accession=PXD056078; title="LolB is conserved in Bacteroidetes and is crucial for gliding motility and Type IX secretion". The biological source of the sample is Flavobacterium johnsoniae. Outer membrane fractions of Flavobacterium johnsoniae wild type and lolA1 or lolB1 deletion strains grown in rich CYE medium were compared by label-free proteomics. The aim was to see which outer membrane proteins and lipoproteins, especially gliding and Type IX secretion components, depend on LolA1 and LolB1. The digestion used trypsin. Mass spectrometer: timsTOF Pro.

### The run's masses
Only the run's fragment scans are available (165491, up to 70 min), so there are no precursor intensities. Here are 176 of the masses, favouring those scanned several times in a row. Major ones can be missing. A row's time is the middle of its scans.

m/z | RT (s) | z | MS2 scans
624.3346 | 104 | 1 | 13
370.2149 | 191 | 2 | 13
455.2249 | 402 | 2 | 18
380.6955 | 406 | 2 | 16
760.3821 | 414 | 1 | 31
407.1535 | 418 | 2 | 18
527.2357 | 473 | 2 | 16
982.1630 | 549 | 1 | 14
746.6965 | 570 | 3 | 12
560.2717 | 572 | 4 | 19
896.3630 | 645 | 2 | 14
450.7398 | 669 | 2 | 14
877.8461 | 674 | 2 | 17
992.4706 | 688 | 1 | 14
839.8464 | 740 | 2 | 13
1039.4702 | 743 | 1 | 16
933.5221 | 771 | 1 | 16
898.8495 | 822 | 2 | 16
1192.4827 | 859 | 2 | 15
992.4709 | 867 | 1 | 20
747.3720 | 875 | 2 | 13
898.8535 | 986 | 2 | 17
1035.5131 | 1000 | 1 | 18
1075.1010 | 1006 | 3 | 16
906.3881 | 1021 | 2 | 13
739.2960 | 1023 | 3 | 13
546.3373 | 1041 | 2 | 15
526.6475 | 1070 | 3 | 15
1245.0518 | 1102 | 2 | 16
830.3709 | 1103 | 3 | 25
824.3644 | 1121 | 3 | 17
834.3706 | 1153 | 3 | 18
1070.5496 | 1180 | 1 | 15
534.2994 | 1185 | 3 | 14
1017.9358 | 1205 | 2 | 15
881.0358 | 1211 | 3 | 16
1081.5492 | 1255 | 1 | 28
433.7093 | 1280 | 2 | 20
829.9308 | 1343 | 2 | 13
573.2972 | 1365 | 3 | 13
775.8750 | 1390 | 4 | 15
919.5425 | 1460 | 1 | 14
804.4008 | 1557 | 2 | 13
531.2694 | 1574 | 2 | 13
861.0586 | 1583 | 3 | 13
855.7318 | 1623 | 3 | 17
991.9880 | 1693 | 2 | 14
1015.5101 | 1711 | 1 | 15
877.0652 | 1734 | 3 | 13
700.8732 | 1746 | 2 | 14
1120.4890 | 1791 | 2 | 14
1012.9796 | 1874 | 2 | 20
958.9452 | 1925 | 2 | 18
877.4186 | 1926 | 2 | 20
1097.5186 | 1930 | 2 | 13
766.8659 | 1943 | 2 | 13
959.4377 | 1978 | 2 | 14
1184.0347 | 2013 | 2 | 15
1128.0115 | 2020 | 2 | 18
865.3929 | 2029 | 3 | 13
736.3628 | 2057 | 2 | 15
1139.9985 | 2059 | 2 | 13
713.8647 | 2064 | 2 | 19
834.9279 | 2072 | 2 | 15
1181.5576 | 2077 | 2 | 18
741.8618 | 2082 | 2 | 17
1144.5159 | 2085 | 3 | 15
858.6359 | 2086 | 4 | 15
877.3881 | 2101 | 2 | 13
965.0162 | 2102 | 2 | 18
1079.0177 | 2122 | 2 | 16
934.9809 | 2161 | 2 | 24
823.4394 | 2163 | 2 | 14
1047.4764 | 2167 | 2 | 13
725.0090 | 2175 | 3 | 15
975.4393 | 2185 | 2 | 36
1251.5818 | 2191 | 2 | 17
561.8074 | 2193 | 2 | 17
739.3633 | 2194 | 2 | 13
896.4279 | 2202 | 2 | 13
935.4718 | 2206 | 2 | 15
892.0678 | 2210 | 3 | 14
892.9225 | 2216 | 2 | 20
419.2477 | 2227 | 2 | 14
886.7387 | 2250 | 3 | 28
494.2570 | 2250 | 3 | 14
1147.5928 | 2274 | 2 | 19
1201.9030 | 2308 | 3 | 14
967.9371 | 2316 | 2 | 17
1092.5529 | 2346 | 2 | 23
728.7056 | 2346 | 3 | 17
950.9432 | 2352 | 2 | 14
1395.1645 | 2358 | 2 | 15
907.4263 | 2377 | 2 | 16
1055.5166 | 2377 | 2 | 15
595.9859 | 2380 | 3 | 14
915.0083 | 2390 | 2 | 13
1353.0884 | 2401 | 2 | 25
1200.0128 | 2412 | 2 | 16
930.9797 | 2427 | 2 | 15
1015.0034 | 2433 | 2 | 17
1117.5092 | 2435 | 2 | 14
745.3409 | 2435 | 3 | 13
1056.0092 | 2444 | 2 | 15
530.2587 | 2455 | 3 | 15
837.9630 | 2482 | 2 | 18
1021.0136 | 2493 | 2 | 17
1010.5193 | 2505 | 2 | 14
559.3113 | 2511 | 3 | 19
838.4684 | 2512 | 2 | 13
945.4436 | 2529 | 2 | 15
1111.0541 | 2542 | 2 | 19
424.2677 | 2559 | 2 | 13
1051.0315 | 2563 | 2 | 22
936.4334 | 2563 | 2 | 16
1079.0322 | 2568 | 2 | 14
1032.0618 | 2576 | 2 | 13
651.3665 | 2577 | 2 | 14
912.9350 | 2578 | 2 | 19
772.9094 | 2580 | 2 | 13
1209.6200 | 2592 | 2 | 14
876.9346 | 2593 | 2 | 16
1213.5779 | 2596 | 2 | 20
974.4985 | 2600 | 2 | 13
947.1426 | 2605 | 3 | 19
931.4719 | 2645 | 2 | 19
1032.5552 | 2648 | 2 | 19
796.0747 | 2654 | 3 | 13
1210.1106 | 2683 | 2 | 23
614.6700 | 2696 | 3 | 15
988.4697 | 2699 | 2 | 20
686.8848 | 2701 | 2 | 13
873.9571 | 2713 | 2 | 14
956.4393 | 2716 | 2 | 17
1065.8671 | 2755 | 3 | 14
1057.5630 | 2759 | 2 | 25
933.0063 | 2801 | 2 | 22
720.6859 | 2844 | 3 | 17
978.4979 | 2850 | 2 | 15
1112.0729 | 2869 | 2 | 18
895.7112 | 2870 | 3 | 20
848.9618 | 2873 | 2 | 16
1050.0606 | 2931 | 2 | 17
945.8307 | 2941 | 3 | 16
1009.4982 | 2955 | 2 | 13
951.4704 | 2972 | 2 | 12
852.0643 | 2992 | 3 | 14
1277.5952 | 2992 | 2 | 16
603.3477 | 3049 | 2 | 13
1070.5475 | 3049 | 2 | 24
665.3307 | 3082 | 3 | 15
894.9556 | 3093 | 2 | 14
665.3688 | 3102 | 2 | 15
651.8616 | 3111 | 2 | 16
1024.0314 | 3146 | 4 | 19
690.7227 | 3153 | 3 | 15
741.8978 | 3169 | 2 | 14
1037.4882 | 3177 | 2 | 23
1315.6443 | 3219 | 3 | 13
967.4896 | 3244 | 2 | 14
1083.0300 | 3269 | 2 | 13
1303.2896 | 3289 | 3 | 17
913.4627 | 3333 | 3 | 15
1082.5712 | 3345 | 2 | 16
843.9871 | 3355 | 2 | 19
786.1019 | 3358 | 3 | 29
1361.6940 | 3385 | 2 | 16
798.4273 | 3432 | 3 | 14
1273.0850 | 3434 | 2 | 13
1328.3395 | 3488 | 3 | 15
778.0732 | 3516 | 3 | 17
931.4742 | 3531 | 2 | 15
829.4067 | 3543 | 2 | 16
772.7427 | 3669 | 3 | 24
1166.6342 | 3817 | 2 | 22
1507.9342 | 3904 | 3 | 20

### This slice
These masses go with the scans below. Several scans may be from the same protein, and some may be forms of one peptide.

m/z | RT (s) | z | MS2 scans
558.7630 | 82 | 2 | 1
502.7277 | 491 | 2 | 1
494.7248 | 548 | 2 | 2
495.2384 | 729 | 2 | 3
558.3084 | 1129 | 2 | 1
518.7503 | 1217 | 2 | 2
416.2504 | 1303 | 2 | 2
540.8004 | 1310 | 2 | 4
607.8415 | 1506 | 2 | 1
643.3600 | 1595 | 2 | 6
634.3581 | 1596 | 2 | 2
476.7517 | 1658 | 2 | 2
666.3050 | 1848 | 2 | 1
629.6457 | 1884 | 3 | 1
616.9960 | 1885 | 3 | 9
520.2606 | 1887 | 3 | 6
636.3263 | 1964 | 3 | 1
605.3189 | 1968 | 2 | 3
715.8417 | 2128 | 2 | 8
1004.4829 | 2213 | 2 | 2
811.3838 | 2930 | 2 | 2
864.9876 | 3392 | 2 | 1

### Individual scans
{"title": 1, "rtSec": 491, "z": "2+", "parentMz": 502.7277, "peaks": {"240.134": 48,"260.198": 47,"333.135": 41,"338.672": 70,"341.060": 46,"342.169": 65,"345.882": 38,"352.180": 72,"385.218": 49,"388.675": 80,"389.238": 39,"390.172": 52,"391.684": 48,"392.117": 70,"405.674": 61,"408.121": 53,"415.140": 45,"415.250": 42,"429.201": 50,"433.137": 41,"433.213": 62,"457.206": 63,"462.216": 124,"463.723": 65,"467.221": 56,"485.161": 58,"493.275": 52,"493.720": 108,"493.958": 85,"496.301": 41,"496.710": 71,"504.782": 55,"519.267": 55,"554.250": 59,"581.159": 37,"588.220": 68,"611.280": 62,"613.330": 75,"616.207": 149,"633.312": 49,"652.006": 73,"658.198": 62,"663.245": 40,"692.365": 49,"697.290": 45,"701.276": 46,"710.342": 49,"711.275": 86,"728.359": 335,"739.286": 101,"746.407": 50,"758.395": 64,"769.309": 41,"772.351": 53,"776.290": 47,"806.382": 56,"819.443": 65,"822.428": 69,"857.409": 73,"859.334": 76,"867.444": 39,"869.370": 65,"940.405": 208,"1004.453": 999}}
Proposed peptide: M(+15.99)EDHSLEK (85%)
What each peak is:
y3	389.238
b3	392.117
y7^2	429.201
p-18^2	493.720
y5	613.330
b5	616.207
y6-18	710.342
b6-18	711.275
y6	728.359
y7	857.409

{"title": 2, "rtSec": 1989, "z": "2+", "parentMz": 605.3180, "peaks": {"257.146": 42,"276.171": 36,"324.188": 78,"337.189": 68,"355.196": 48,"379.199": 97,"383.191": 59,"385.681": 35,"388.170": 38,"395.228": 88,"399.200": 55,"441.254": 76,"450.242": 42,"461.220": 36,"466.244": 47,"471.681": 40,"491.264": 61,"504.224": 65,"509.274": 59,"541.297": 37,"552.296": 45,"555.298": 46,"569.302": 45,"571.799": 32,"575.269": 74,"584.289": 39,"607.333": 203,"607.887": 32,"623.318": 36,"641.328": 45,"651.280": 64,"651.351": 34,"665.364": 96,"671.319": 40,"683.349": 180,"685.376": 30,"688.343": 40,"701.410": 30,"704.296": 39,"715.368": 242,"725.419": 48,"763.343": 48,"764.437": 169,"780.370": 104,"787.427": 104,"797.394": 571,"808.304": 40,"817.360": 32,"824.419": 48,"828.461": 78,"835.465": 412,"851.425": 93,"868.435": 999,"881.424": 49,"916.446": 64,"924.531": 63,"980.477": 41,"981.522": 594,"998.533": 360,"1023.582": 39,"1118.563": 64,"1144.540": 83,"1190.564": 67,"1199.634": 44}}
Proposed peptide: EVIANNQFFK (99%)
What each peak is:
y2-18	276.171
b3-18	324.188
b4-18	395.228
y6^2	399.200
y3	441.254
y8^2	491.264
internal-NNQF	504.224
b5-18	509.274
y4	569.302
b6-18	623.318
b6	641.328
y5	683.349
y6-17	780.370
y6	797.394
y7	868.435
b8	916.446
y8	981.522

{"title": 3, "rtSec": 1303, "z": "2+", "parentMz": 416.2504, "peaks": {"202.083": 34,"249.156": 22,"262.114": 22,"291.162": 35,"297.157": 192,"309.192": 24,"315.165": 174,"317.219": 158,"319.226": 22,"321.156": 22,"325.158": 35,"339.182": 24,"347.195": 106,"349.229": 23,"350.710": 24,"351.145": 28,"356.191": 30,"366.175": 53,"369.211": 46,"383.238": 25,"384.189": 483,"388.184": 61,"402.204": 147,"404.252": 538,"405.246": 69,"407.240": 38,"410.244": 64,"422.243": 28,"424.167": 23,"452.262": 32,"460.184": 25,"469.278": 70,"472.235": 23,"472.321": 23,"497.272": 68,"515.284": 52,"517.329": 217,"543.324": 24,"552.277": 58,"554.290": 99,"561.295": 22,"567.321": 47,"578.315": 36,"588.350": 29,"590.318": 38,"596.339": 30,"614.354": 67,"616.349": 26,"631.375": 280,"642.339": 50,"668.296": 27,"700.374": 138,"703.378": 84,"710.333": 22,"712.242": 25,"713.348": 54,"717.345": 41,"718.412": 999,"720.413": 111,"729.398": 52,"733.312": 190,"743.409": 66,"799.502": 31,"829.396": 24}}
Proposed peptide: ISNISIGK (99%)
What each peak is:
internal-SN	202.083
b3-18	297.157
b3	315.165
y3	317.219
y4	404.252
p-18^2	407.240
b4-18	410.244
b5-18	497.272
b5	515.284
y5	517.329
y6-17	614.354
y6	631.375
y7	718.412

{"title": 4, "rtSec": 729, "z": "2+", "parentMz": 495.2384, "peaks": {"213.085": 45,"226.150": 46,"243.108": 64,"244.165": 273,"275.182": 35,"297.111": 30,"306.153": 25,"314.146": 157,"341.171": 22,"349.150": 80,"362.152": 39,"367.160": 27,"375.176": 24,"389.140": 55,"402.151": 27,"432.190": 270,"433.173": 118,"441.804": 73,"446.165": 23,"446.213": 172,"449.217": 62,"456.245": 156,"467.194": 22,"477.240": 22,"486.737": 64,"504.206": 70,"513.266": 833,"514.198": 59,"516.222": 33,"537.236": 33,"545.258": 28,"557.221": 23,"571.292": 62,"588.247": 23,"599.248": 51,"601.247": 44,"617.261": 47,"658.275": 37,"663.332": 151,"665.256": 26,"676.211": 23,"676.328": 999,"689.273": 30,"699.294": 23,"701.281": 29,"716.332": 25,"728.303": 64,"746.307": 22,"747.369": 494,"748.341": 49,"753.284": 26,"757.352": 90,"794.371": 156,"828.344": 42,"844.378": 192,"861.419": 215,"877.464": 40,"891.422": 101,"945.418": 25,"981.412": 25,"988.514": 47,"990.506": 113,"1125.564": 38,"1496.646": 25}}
Proposed peptide: GANAYGPDPK (99%)
What each peak is:
internal-PD	213.085
b3	243.108
y2	244.165
b4	314.146
internal-NAY	349.150
internal-GPDP	367.160
internal-YGPD	433.173
y4	456.245
y5	513.266
b6-18	516.222
y6	676.328
b8-18	728.303
b8	746.307
y7	747.369
y8-17	844.378
y8	861.419
Looks chimeric with: VPMTTADQK, charge 2, m/z 495.75; its peaks: y6 663.332, b7 716.332, y7 794.371, y8 891.422

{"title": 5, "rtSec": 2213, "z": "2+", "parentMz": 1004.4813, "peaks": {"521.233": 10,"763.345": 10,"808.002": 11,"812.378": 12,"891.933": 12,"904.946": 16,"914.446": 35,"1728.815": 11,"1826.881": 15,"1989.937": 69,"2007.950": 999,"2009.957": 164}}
Proposed peptide: YPIGTC(+57.02)ANETPTALHTVY (60%)
What each peak is:
b7	763.345
b17-18^2	904.946
y17-17^2	914.446
b17	1826.881
p	2007.950

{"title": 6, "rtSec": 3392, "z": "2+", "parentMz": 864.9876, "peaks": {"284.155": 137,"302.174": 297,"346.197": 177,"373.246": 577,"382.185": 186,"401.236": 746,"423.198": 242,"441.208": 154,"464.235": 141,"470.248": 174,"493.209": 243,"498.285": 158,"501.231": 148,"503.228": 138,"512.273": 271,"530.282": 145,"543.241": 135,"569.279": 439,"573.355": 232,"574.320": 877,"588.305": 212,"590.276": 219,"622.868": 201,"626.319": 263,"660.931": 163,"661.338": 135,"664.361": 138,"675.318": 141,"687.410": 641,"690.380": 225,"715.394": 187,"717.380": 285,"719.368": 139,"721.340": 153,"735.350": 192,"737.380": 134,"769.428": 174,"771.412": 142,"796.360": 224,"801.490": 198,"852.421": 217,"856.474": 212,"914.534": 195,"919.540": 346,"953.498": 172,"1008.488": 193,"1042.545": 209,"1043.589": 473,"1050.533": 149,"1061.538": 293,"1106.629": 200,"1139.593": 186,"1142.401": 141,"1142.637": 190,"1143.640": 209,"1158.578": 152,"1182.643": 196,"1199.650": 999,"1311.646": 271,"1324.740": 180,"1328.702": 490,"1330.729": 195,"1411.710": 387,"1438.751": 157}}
Proposed peptide: none found

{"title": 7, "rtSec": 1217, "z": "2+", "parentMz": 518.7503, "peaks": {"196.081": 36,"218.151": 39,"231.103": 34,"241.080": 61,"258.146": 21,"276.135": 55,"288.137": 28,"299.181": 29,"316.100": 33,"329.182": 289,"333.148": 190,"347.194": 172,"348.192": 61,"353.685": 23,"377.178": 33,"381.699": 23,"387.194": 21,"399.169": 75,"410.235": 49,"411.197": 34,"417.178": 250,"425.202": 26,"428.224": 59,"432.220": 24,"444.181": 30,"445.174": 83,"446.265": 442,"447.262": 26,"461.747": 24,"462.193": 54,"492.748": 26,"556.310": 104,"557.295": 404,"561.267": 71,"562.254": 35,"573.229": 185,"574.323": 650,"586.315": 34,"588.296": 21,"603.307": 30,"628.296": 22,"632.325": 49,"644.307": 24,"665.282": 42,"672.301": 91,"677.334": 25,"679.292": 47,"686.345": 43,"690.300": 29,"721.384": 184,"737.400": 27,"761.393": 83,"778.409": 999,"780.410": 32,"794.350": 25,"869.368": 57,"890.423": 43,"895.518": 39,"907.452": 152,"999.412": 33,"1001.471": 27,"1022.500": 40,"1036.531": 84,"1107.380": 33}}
Proposed peptide: EEGFQVEAK (99%)
What each peak is:
y2	218.151
b2-18	241.080
internal-FQ	276.135
y3-18	329.182
y3	347.194
b4-18	445.174
y4	446.265
y5-18	556.310
y5-17	557.295
b5-18	573.229
y5	574.323
b6-18	672.301
b6	690.300
y6	721.384
y7-17	761.393
y7	778.409
y8-17	890.423
y8	907.452

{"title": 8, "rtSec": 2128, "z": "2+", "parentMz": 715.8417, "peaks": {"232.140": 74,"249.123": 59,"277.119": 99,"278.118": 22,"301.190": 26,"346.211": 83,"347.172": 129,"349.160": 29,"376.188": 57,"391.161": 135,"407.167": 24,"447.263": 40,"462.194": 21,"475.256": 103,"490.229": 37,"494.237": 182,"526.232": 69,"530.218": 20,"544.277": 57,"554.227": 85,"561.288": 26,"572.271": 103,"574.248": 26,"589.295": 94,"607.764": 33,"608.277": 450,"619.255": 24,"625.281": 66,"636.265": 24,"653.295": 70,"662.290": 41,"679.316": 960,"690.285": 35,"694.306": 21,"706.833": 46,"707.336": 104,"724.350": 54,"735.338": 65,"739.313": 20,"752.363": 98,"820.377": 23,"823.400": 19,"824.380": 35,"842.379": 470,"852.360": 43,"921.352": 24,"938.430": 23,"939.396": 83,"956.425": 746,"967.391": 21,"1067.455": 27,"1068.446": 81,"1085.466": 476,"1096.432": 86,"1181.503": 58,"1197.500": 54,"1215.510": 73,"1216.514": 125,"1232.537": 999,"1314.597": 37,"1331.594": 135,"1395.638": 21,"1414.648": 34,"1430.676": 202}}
Proposed peptide: VVFENYANFDGR (99%)
What each peak is:
y2	232.140
internal-FE-28	249.123
internal-FE	277.119
b3	346.211
y3	347.172
internal-VFE	376.188
internal-FEN	391.161
a4	447.263
b4	475.256
internal-VFEN	490.229
y4	494.237
internal-FENY	554.227
b5-17	572.271
b5	589.295
y10-18^2	607.764
y5	608.277
y6-17	662.290
y6	679.316
p-18^2	706.833
b6-17	735.338
b6	752.363
b7	823.400
y7-18	824.380
y7	842.379
y8-17	939.396
y8	956.425
y9-18	1067.455
y9-17	1068.446
y9	1085.466
y10-17	1215.510
y10	1232.537
y11	1331.594
p	1430.676

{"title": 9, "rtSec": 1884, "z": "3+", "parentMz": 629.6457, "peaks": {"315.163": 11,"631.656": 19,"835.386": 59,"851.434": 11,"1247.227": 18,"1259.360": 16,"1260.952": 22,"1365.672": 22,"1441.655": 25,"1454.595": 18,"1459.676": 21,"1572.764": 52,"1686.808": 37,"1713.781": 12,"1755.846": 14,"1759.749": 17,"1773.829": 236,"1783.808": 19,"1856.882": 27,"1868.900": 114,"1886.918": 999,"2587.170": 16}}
Proposed peptide: ISNISIGKEEGFQVEAK and a calcium ion in place of two protons (+37.947 Da), position not fixed by the fragments (40%)
What each peak is:
b3	315.163
b15^2	835.386
b13	1441.655
y13	1459.676
y14	1572.764
y15	1686.808
y16-18	1755.846
y16	1773.829
p	1886.918

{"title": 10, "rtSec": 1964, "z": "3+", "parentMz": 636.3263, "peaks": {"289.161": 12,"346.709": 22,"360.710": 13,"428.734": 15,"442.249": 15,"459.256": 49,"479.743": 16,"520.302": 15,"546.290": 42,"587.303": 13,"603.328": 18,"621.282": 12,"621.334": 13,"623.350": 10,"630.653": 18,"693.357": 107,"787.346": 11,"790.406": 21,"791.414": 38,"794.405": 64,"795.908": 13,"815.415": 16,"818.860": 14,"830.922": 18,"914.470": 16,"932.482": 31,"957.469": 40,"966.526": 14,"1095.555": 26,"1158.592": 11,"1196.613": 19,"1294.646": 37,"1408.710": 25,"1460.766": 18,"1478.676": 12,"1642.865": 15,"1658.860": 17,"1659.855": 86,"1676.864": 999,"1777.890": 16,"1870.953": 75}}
Proposed peptide: ETPTALHTVYTFSPQSK (99%)
What each peak is:
y4	459.256
y5	546.290
internal-PTALHT	621.334
p-17^3	630.653
y6	693.357
y14^2	790.406
y7	794.405
b9-18	932.482
y8	957.469
b10-18	1095.555
y11	1294.646
y13-18	1460.766
y15-18	1658.860
y15	1676.864

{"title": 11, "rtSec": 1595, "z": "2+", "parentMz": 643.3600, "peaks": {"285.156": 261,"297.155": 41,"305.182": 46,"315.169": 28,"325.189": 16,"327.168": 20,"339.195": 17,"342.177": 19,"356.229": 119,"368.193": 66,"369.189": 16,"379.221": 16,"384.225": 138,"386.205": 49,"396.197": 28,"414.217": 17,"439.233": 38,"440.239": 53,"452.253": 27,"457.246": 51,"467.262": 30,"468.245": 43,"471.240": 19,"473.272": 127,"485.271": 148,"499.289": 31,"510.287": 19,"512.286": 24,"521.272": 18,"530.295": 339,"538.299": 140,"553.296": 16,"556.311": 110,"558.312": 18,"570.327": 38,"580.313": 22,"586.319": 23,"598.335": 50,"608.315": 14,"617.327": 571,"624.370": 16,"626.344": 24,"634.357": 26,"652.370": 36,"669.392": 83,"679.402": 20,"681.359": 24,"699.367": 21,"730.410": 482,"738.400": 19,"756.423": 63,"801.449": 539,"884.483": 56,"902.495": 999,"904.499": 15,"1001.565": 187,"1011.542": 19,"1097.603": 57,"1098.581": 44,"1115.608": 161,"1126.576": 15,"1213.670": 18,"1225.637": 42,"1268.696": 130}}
Proposed peptide: AVNVTAISGPATGK (99%)
What each peak is:
b3	285.156
internal-NVT-18	297.155
y3	305.182
internal-NVT	315.169
internal-GPAT	327.168
a4	356.229
b4	384.225
internal-NVTA	386.205
b5-18	467.262
b5-17	468.245
y5	473.272
b5	485.271
y6-18	512.286
y6	530.295
b6-18	538.299
b6	556.311
y12^2	558.312
y7	617.327
p-18^2	634.357
b7-17	652.370
b7	669.392
y8	730.410
b8	756.423
y9	801.449
y10-18	884.483
y10	902.495
y11	1001.565
y12-18	1097.603
y12-17	1098.581
y12	1115.608

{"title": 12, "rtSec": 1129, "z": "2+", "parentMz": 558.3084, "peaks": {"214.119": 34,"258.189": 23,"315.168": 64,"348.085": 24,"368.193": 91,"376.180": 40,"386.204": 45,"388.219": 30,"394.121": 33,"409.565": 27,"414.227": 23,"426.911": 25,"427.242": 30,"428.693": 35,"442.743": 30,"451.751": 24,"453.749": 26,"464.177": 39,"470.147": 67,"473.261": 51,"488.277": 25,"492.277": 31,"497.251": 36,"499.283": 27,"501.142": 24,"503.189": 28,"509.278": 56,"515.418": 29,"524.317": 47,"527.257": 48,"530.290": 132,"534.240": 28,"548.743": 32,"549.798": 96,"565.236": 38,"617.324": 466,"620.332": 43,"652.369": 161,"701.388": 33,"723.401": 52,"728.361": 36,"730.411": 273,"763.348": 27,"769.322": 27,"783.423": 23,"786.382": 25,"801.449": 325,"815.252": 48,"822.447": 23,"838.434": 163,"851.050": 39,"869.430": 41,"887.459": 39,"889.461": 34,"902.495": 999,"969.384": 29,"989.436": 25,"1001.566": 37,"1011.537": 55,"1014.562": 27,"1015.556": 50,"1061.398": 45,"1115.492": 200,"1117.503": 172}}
Against scan 11, this peptide measures about 170.10 Da lighter. The peaks in common include scan 11's y6, y7, y8, y9, y10 and y11. Moved by the same mass: that scan's b4 to 214.119 (b2 here), b5 to 315.168 (b3 here), b6 to 386.204 (b4 here), b7 to 499.283 (b5 here).
Proposed peptide: NVTAISGPATGK (99%)
What each peak is:
b2	214.119
b3	315.168
b4-18	368.193
b4	386.204
y10-18^2	442.743
y10^2	451.751
y11-18^2	492.277
b5	499.283
y6	530.290
p-17^2	549.798
y7	617.324
y8	730.411
y9	801.449
y10	902.495
y11	1001.566

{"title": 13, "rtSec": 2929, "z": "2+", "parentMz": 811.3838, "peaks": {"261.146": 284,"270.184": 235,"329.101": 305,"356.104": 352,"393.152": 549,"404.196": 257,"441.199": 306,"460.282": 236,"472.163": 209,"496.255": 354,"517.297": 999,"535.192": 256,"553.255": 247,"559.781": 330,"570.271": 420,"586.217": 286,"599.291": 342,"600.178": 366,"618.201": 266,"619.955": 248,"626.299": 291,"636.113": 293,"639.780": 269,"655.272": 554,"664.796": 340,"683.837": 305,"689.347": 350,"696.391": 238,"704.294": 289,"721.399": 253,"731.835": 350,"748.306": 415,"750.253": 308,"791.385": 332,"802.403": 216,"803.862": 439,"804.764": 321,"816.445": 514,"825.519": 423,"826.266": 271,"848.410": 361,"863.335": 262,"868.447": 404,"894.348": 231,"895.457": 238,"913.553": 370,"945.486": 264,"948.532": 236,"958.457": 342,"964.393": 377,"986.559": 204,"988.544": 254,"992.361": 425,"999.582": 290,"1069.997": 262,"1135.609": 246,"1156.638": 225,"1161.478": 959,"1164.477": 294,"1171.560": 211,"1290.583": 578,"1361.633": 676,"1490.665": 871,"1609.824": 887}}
Proposed peptide: N(+0.98)EFDELNEIGKAEL (85%); else NEFDELN(+0.98)EIGKAEL (10%)
Too few site-determining ions to place the modification firmly.
What each peak is (top candidate):
y2	261.146
y4	460.282
y5	517.297
b5-18	618.201
y12^2	689.347
b7	863.335
y9	986.559
b11	1290.583
b12	1361.633
b13	1490.665

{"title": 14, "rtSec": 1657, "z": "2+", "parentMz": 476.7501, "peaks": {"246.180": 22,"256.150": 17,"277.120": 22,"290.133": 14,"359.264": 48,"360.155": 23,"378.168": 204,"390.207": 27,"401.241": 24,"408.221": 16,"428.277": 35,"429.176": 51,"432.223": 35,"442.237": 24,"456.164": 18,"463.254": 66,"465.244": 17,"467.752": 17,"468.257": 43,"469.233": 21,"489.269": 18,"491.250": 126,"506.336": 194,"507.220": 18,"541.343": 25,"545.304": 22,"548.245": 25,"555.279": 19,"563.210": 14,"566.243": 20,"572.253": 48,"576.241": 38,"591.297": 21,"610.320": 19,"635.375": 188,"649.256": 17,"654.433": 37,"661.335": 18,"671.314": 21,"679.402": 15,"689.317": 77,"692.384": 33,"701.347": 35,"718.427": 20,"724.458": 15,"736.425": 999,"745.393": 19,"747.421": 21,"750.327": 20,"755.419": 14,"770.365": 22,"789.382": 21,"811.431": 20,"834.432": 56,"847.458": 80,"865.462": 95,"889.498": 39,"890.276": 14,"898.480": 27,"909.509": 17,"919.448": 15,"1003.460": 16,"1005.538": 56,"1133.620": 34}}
Proposed peptide: SETEFLVK (99%)
What each peak is:
y2	246.180
internal-EF	277.120
a3	290.133
y3	359.264
internal-TEF-18	360.155
internal-TEF	378.168
p-18^2	467.752
internal-EFLV	489.269
internal-TEFL	491.250
y4	506.336
y5	635.375
b6-18	689.317
y6	736.425
y7-18	847.458
y7	865.462

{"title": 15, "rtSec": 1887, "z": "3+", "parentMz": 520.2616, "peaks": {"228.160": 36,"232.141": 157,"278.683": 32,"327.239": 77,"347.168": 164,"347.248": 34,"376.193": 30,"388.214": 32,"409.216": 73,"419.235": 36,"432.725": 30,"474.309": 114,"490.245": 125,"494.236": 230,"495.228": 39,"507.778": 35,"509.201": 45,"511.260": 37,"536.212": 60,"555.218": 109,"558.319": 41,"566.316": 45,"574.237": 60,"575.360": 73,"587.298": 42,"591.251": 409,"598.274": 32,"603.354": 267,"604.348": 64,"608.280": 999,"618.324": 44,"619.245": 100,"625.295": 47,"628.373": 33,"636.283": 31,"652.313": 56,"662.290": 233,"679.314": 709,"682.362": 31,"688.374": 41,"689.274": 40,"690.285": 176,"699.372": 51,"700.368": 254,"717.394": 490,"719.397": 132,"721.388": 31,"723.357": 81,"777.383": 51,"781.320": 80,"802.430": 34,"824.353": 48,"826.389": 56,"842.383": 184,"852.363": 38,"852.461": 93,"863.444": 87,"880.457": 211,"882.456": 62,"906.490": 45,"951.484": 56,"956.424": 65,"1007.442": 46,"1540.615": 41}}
Against scan 8, this peptide measures about 128.09 Da heavier. Recurring here: that scan's y2, y3, y4, y5, y6, y7 and y8. Moved by the same mass: that scan's b3 to 474.309 (b4 here), b4 to 603.354 (b5 here), b5 to 717.394 (b6 here), b6 to 880.457 (b7 here).
Proposed peptide: KVVFENYANFDGR (99%)
What each peak is:
y2	232.141
b3	327.239
y3	347.168
b4	474.309
y4	494.236
a5	575.360
y5-17	591.251
b5	603.354
y5	608.280
y6-17	662.290
y6	679.314
b6-17	700.368
b6	717.394
y7	842.383
a7	852.461
b7	880.457
y8	956.424

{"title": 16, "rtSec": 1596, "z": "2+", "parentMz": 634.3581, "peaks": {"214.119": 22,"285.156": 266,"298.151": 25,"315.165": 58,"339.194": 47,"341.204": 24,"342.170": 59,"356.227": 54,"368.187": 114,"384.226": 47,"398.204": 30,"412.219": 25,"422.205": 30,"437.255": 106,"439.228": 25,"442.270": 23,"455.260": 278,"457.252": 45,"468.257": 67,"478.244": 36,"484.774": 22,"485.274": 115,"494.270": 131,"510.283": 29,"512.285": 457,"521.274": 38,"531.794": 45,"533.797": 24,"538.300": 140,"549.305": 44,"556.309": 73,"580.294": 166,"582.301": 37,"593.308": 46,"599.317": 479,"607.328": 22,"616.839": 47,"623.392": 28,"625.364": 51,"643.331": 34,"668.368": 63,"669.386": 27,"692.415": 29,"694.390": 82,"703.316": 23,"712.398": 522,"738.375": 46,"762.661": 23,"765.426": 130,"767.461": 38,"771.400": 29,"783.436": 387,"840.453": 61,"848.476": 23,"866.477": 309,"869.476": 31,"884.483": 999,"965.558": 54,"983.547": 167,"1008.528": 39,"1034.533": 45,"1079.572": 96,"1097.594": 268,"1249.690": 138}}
Compared with scan 11, this peptide measures about 18.00 Da lighter. Recurring here: scan 11's b3, b4, b5, b6 and b7. Moved by the same mass: that scan's y5 to 455.260, y6 to 512.285, y7 to 599.317, y8 to 712.398, y9 to 783.436.
Proposed peptide: AVNVTAISGPAT(-18.01)GK (85%)
What each peak is:
internal-VN	214.119
b3	285.156
internal-NVT	315.165
a4	356.227
b4	384.226
y5-18	437.255
y5	455.260
b5	485.274
y6-18	494.270
y6	512.285
b6-18	538.300
y12^2	549.305
b6	556.309
y7	599.317
b7	669.386
y8-18	694.390
y8	712.398
y9-18	765.426
y9	783.436
y10-18	866.477
y10	884.483
y11-18	965.558
y11	983.547
y12-18	1079.572
y12	1097.594

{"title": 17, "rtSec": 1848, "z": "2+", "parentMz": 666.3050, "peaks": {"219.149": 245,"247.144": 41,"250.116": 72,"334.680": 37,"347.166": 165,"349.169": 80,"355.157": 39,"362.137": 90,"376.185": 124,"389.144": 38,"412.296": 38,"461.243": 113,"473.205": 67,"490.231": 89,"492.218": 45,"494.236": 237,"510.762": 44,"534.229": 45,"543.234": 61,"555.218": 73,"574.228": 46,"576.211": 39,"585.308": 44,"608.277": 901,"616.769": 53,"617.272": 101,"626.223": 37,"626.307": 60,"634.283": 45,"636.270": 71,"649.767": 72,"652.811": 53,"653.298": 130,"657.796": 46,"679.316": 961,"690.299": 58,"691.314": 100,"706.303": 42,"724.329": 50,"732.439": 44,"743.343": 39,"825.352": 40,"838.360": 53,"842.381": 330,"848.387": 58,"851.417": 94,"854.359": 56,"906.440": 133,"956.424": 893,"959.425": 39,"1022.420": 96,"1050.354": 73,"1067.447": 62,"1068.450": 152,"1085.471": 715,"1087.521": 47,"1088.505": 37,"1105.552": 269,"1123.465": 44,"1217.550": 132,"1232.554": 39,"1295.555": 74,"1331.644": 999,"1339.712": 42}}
Against scan 8, this peptide measures about 99.07 Da lighter. Shared peaks include that scan's y3, y4, y5, y6, y7, y8, y9 and y10. Shifted by that mass: that scan's b3 to 247.144 (b2 here), b4 to 376.185 (b3 here), b5 to 490.231 (b4 here), b6 to 653.298 (b5 here), b7 to 724.329 (b6 here).
Proposed peptide: VFENYANFDGR (99%)
What each peak is:
a2	219.149
b2	247.144
y3	347.166
b3	376.185
b4-17	473.205
b4	490.231
y4	494.236
y9-18^2	534.229
y9^2	543.234
y5	608.277
y10^2	616.769
b5-17	636.270
b5	653.298
p-17^2	657.796
y6	679.316
b6	724.329
y7-17	825.352
b7	838.360
y7	842.381
y8	956.424
y9-18	1067.447
y9-17	1068.450
y9	1085.471
y10	1232.554

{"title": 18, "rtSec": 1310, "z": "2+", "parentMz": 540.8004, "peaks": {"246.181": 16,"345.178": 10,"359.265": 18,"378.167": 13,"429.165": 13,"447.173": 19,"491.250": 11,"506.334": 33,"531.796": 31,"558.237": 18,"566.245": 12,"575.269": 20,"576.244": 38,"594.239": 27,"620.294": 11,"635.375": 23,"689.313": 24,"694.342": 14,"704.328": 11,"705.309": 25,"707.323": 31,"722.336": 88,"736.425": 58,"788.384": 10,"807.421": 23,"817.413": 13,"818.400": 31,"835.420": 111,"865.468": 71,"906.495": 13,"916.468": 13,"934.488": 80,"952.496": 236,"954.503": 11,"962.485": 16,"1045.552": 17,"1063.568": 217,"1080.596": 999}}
Compared with scan 14, the neutral mass is about 128.10 Da heavier. Recurring here: that scan's y2, y3, y4, y5, y6 and y7.
Proposed peptide: KSETEFLVK (99%)
What each peak is:
y2	246.181
b3	345.178
y3	359.265
internal-TEF	378.167
internal-SETE	447.173
internal-TEFL	491.250
y4	506.334
p-18^2	531.796
b5-17	558.237
b5	575.269
y5	635.375
a6	694.342
b6-18	704.328
b6-17	705.309
b6	722.336
y6	736.425
a7	807.421
b7-18	817.413
b7-17	818.400
b7	835.420
y7	865.468
a8	906.495
b8	934.488
y8	952.496
p	1080.596

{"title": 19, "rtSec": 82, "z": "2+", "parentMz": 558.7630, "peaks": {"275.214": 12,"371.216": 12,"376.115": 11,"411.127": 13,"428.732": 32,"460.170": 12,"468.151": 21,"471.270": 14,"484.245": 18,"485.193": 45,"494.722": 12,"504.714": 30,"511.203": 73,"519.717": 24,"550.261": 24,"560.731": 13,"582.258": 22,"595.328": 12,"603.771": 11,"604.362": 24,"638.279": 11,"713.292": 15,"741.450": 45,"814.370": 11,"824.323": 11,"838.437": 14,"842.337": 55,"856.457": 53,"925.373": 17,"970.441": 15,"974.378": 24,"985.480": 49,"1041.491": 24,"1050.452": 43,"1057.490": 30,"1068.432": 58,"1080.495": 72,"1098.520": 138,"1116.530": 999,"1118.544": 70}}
Proposed peptide: MEDHSLEKK (90%)
What each peak is:
y6^2	371.216
b3	376.115
y7^2	428.732
y8-18^2	484.245
p-17^2	550.261
y5	604.362
b6	713.292
b7-18	824.323
y7-18	838.437
b7	842.337
y7	856.457
b8	970.441
y8	985.480
p	1116.530

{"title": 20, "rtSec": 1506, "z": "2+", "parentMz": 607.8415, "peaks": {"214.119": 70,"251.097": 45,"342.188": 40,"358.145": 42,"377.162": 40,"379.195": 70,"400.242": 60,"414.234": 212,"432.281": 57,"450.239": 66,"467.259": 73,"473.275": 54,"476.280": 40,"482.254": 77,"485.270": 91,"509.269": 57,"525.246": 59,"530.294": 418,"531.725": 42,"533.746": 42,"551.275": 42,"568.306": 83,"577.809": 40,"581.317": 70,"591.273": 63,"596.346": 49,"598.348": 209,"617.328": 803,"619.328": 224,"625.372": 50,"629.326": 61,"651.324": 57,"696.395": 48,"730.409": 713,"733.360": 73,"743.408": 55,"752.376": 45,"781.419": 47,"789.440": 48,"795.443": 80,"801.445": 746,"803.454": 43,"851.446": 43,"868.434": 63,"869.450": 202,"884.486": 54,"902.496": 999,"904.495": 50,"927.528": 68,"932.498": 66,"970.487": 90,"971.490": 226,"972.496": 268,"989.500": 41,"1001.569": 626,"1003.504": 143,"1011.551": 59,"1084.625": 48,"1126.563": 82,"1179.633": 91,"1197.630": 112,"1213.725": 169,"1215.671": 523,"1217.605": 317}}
Against scan 11, this peptide measures about 71.04 Da lighter. The peaks in common include that scan's y5, y6, y7, y8, y9, y10 and y11. Shifted by that mass: that scan's b3 to 214.119 (b2 here), b5 to 414.234 (b4 here), b6 to 485.270 (b5 here), b7 to 598.348 (b6 here).
Proposed peptide: VNVTAISGPATGK (99%)
What each peak is:
b2	214.119
b4	414.234
b5-18	467.259
y5	473.275
b5	485.270
y6	530.294
b6	598.348
y7	617.328
y8	730.409
y9	801.445
y10-18	884.486
y10	902.496
y11	1001.569
b11	1011.551

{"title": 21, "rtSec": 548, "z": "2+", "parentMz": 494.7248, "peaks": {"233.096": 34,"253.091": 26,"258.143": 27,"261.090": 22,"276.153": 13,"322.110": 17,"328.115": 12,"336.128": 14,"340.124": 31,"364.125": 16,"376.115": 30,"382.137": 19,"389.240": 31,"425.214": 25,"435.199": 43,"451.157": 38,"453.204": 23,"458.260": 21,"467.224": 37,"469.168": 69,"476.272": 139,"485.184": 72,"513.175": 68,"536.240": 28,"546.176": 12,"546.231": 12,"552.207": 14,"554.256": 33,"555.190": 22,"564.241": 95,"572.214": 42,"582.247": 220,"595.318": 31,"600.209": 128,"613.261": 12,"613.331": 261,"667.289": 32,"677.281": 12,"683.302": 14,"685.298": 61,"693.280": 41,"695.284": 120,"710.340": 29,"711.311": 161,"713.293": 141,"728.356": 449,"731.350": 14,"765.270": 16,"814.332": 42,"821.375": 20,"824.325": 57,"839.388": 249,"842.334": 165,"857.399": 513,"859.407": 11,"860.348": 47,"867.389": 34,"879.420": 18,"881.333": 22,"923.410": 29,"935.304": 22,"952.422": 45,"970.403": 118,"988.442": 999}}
Compared with scan 1, the neutral mass is about 16.01 Da lighter. The peaks in common include that scan's y3, y5, y6 and y7. Shifted by that mass: scan 1's b3 to 376.115, b5 to 600.209.
Proposed peptide: MEDHSLEK (99%)
What each peak is:
a2	233.096
internal-DH	253.091
y2-18	258.143
b2	261.090
y2	276.153
internal-DHS	340.124
internal-EDH-18	364.125
b3	376.115
internal-EDH	382.137
y3	389.240
y4-18	458.260
internal-HSLE	467.224
internal-EDHS	469.168
y4	476.272
a4	485.184
b4	513.175
a5	572.214
y5-18	595.318
b5	600.209
y5	613.331
a6	685.298
b6-18	695.284
y6-18	710.340
b6	713.293
y6	728.356
b7-18	824.325
y7-18	839.388
b7	842.334
y7	857.399
p	988.442

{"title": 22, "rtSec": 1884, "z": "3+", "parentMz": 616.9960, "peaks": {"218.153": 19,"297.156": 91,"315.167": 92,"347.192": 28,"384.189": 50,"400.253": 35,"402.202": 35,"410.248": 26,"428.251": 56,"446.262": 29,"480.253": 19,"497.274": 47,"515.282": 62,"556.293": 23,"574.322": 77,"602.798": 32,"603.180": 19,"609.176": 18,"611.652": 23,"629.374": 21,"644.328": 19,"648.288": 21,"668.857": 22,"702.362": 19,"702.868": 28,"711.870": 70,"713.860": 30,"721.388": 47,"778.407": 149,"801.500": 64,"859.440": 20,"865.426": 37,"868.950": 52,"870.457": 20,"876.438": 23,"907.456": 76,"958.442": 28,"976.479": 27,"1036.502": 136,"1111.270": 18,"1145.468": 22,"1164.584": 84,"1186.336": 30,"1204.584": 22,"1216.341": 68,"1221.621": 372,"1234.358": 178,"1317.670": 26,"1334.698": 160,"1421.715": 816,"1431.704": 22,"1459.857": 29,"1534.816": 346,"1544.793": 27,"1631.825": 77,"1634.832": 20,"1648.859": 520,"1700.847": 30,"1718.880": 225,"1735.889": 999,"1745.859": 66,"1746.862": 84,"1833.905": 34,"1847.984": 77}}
Relative to scan 7, the neutral mass is about 812.48 Da heavier. Recurring here: that scan's y2, y3, y4, y5, y6, y7 and y8.
Proposed peptide: ISNISIGKEEGFQVEAK (99%)
What each peak is:
y2	218.153
b3-18	297.156
b3	315.167
y3	347.192
a4	400.253
internal-SNIS	402.202
b4-18	410.248
b4	428.251
y4	446.262
b5-18	497.274
b5	515.282
b11-17^2	556.293
y5	574.322
y11-17^2	602.798
b13^2	702.362
b13^2 iso1	702.868
y6	721.388
y7	778.407
y16-18^2	859.440
y8	907.456
y9	1036.502
y10	1164.584
y11-17	1204.584
y11	1221.621
y12-17	1317.670
y12	1334.698
y13	1421.715
y14	1534.816
b15	1631.825
y15	1648.859
y16-17	1718.880
y16	1735.889

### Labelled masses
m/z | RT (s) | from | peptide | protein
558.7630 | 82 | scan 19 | MEDHSLEKK | Putative membrane protein (A0A1M5G5D1)
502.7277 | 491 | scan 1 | M(+15.99)EDHSLEK | Putative membrane protein (A0A1M5G5D1)
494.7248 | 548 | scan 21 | MEDHSLEK | Putative membrane protein (A0A1M5G5D1)
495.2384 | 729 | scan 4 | GANAYGPDPK | DUF805 domain-containing protein (A5FLN8)
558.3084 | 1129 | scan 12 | NVTAISGPATGK | Hypothetical lipoprotein (A5FEE3)
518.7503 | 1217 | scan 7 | EEGFQVEAK | Hypothetical lipoprotein (A5FEE3)
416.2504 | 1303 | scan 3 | ISNISIGK | Hypothetical lipoprotein (A5FEE3)
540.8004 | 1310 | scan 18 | KSETEFLVK | Hypothetical lipoprotein (A5FEE3)
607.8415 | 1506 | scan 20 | VNVTAISGPATGK | Hypothetical lipoprotein (A5FEE3)
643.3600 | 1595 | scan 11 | AVNVTAISGPATGK | Hypothetical lipoprotein (A5FEE3)
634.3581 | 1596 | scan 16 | AVNVTAISGPAT(-18.01)GK | Hypothetical lipoprotein (A5FEE3)
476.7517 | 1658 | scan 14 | SETEFLVK | Hypothetical lipoprotein (A5FEE3)
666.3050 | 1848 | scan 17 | VFENYANFDGR | DUF805 domain-containing protein (A5FLN8)
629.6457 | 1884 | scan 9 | ISNISIGKEEGFQVEAK and a calcium ion in place of two protons (+37.947 Da), position not fixed by the fragments (only a guess) | Hypothetical lipoprotein (A5FEE3), if the peptide is right
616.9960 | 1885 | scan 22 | ISNISIGKEEGFQVEAK | Hypothetical lipoprotein (A5FEE3)
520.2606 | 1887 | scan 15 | KVVFENYANFDGR | DUF805 domain-containing protein (A5FLN8)
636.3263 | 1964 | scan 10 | ETPTALHTVYTFSPQSK | Hypothetical lipoprotein (A5FEE3)
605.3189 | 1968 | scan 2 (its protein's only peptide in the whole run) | EVIANNQFFK | protein-tyrosine-phosphatase (A0A1M5JK53) (rests on one peptide)
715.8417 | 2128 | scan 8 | VVFENYANFDGR | DUF805 domain-containing protein (A5FLN8)
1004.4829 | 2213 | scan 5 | YPIGTC(+57.02)ANETPTALHTVY (uncertain) | Hypothetical lipoprotein (A5FEE3), if the peptide is right
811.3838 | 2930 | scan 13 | N(+0.98)EFDELNEIGKAEL (site uncertain) | DUF805 domain-containing protein (A5FLN8)
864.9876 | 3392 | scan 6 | unknown | -

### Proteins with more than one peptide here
- Scans 1, 19 and 21: 2 peptides of Putative membrane protein (SAMN05444388_101250, A0A1M5G5D1). These scans cover residues 1-9 of its 180 residues.
- Scans 3, 7, 10, 11, 12, 14, 16, 18, 20 and 22: 9 peptides of Hypothetical lipoprotein (Fjoh_3417, A5FEE3). These scans cover residues 39-52, 75-91, 100-116 and 125-133 of its 138 residues. Scans 5 and 9 may belong here too.
- Scans 4, 8, 13, 15 and 17: 5 peptides of DUF805 domain-containing protein (Fjoh_0838, A5FLN8). These scans cover residues 7-19 and 100-123 of its 123 residues.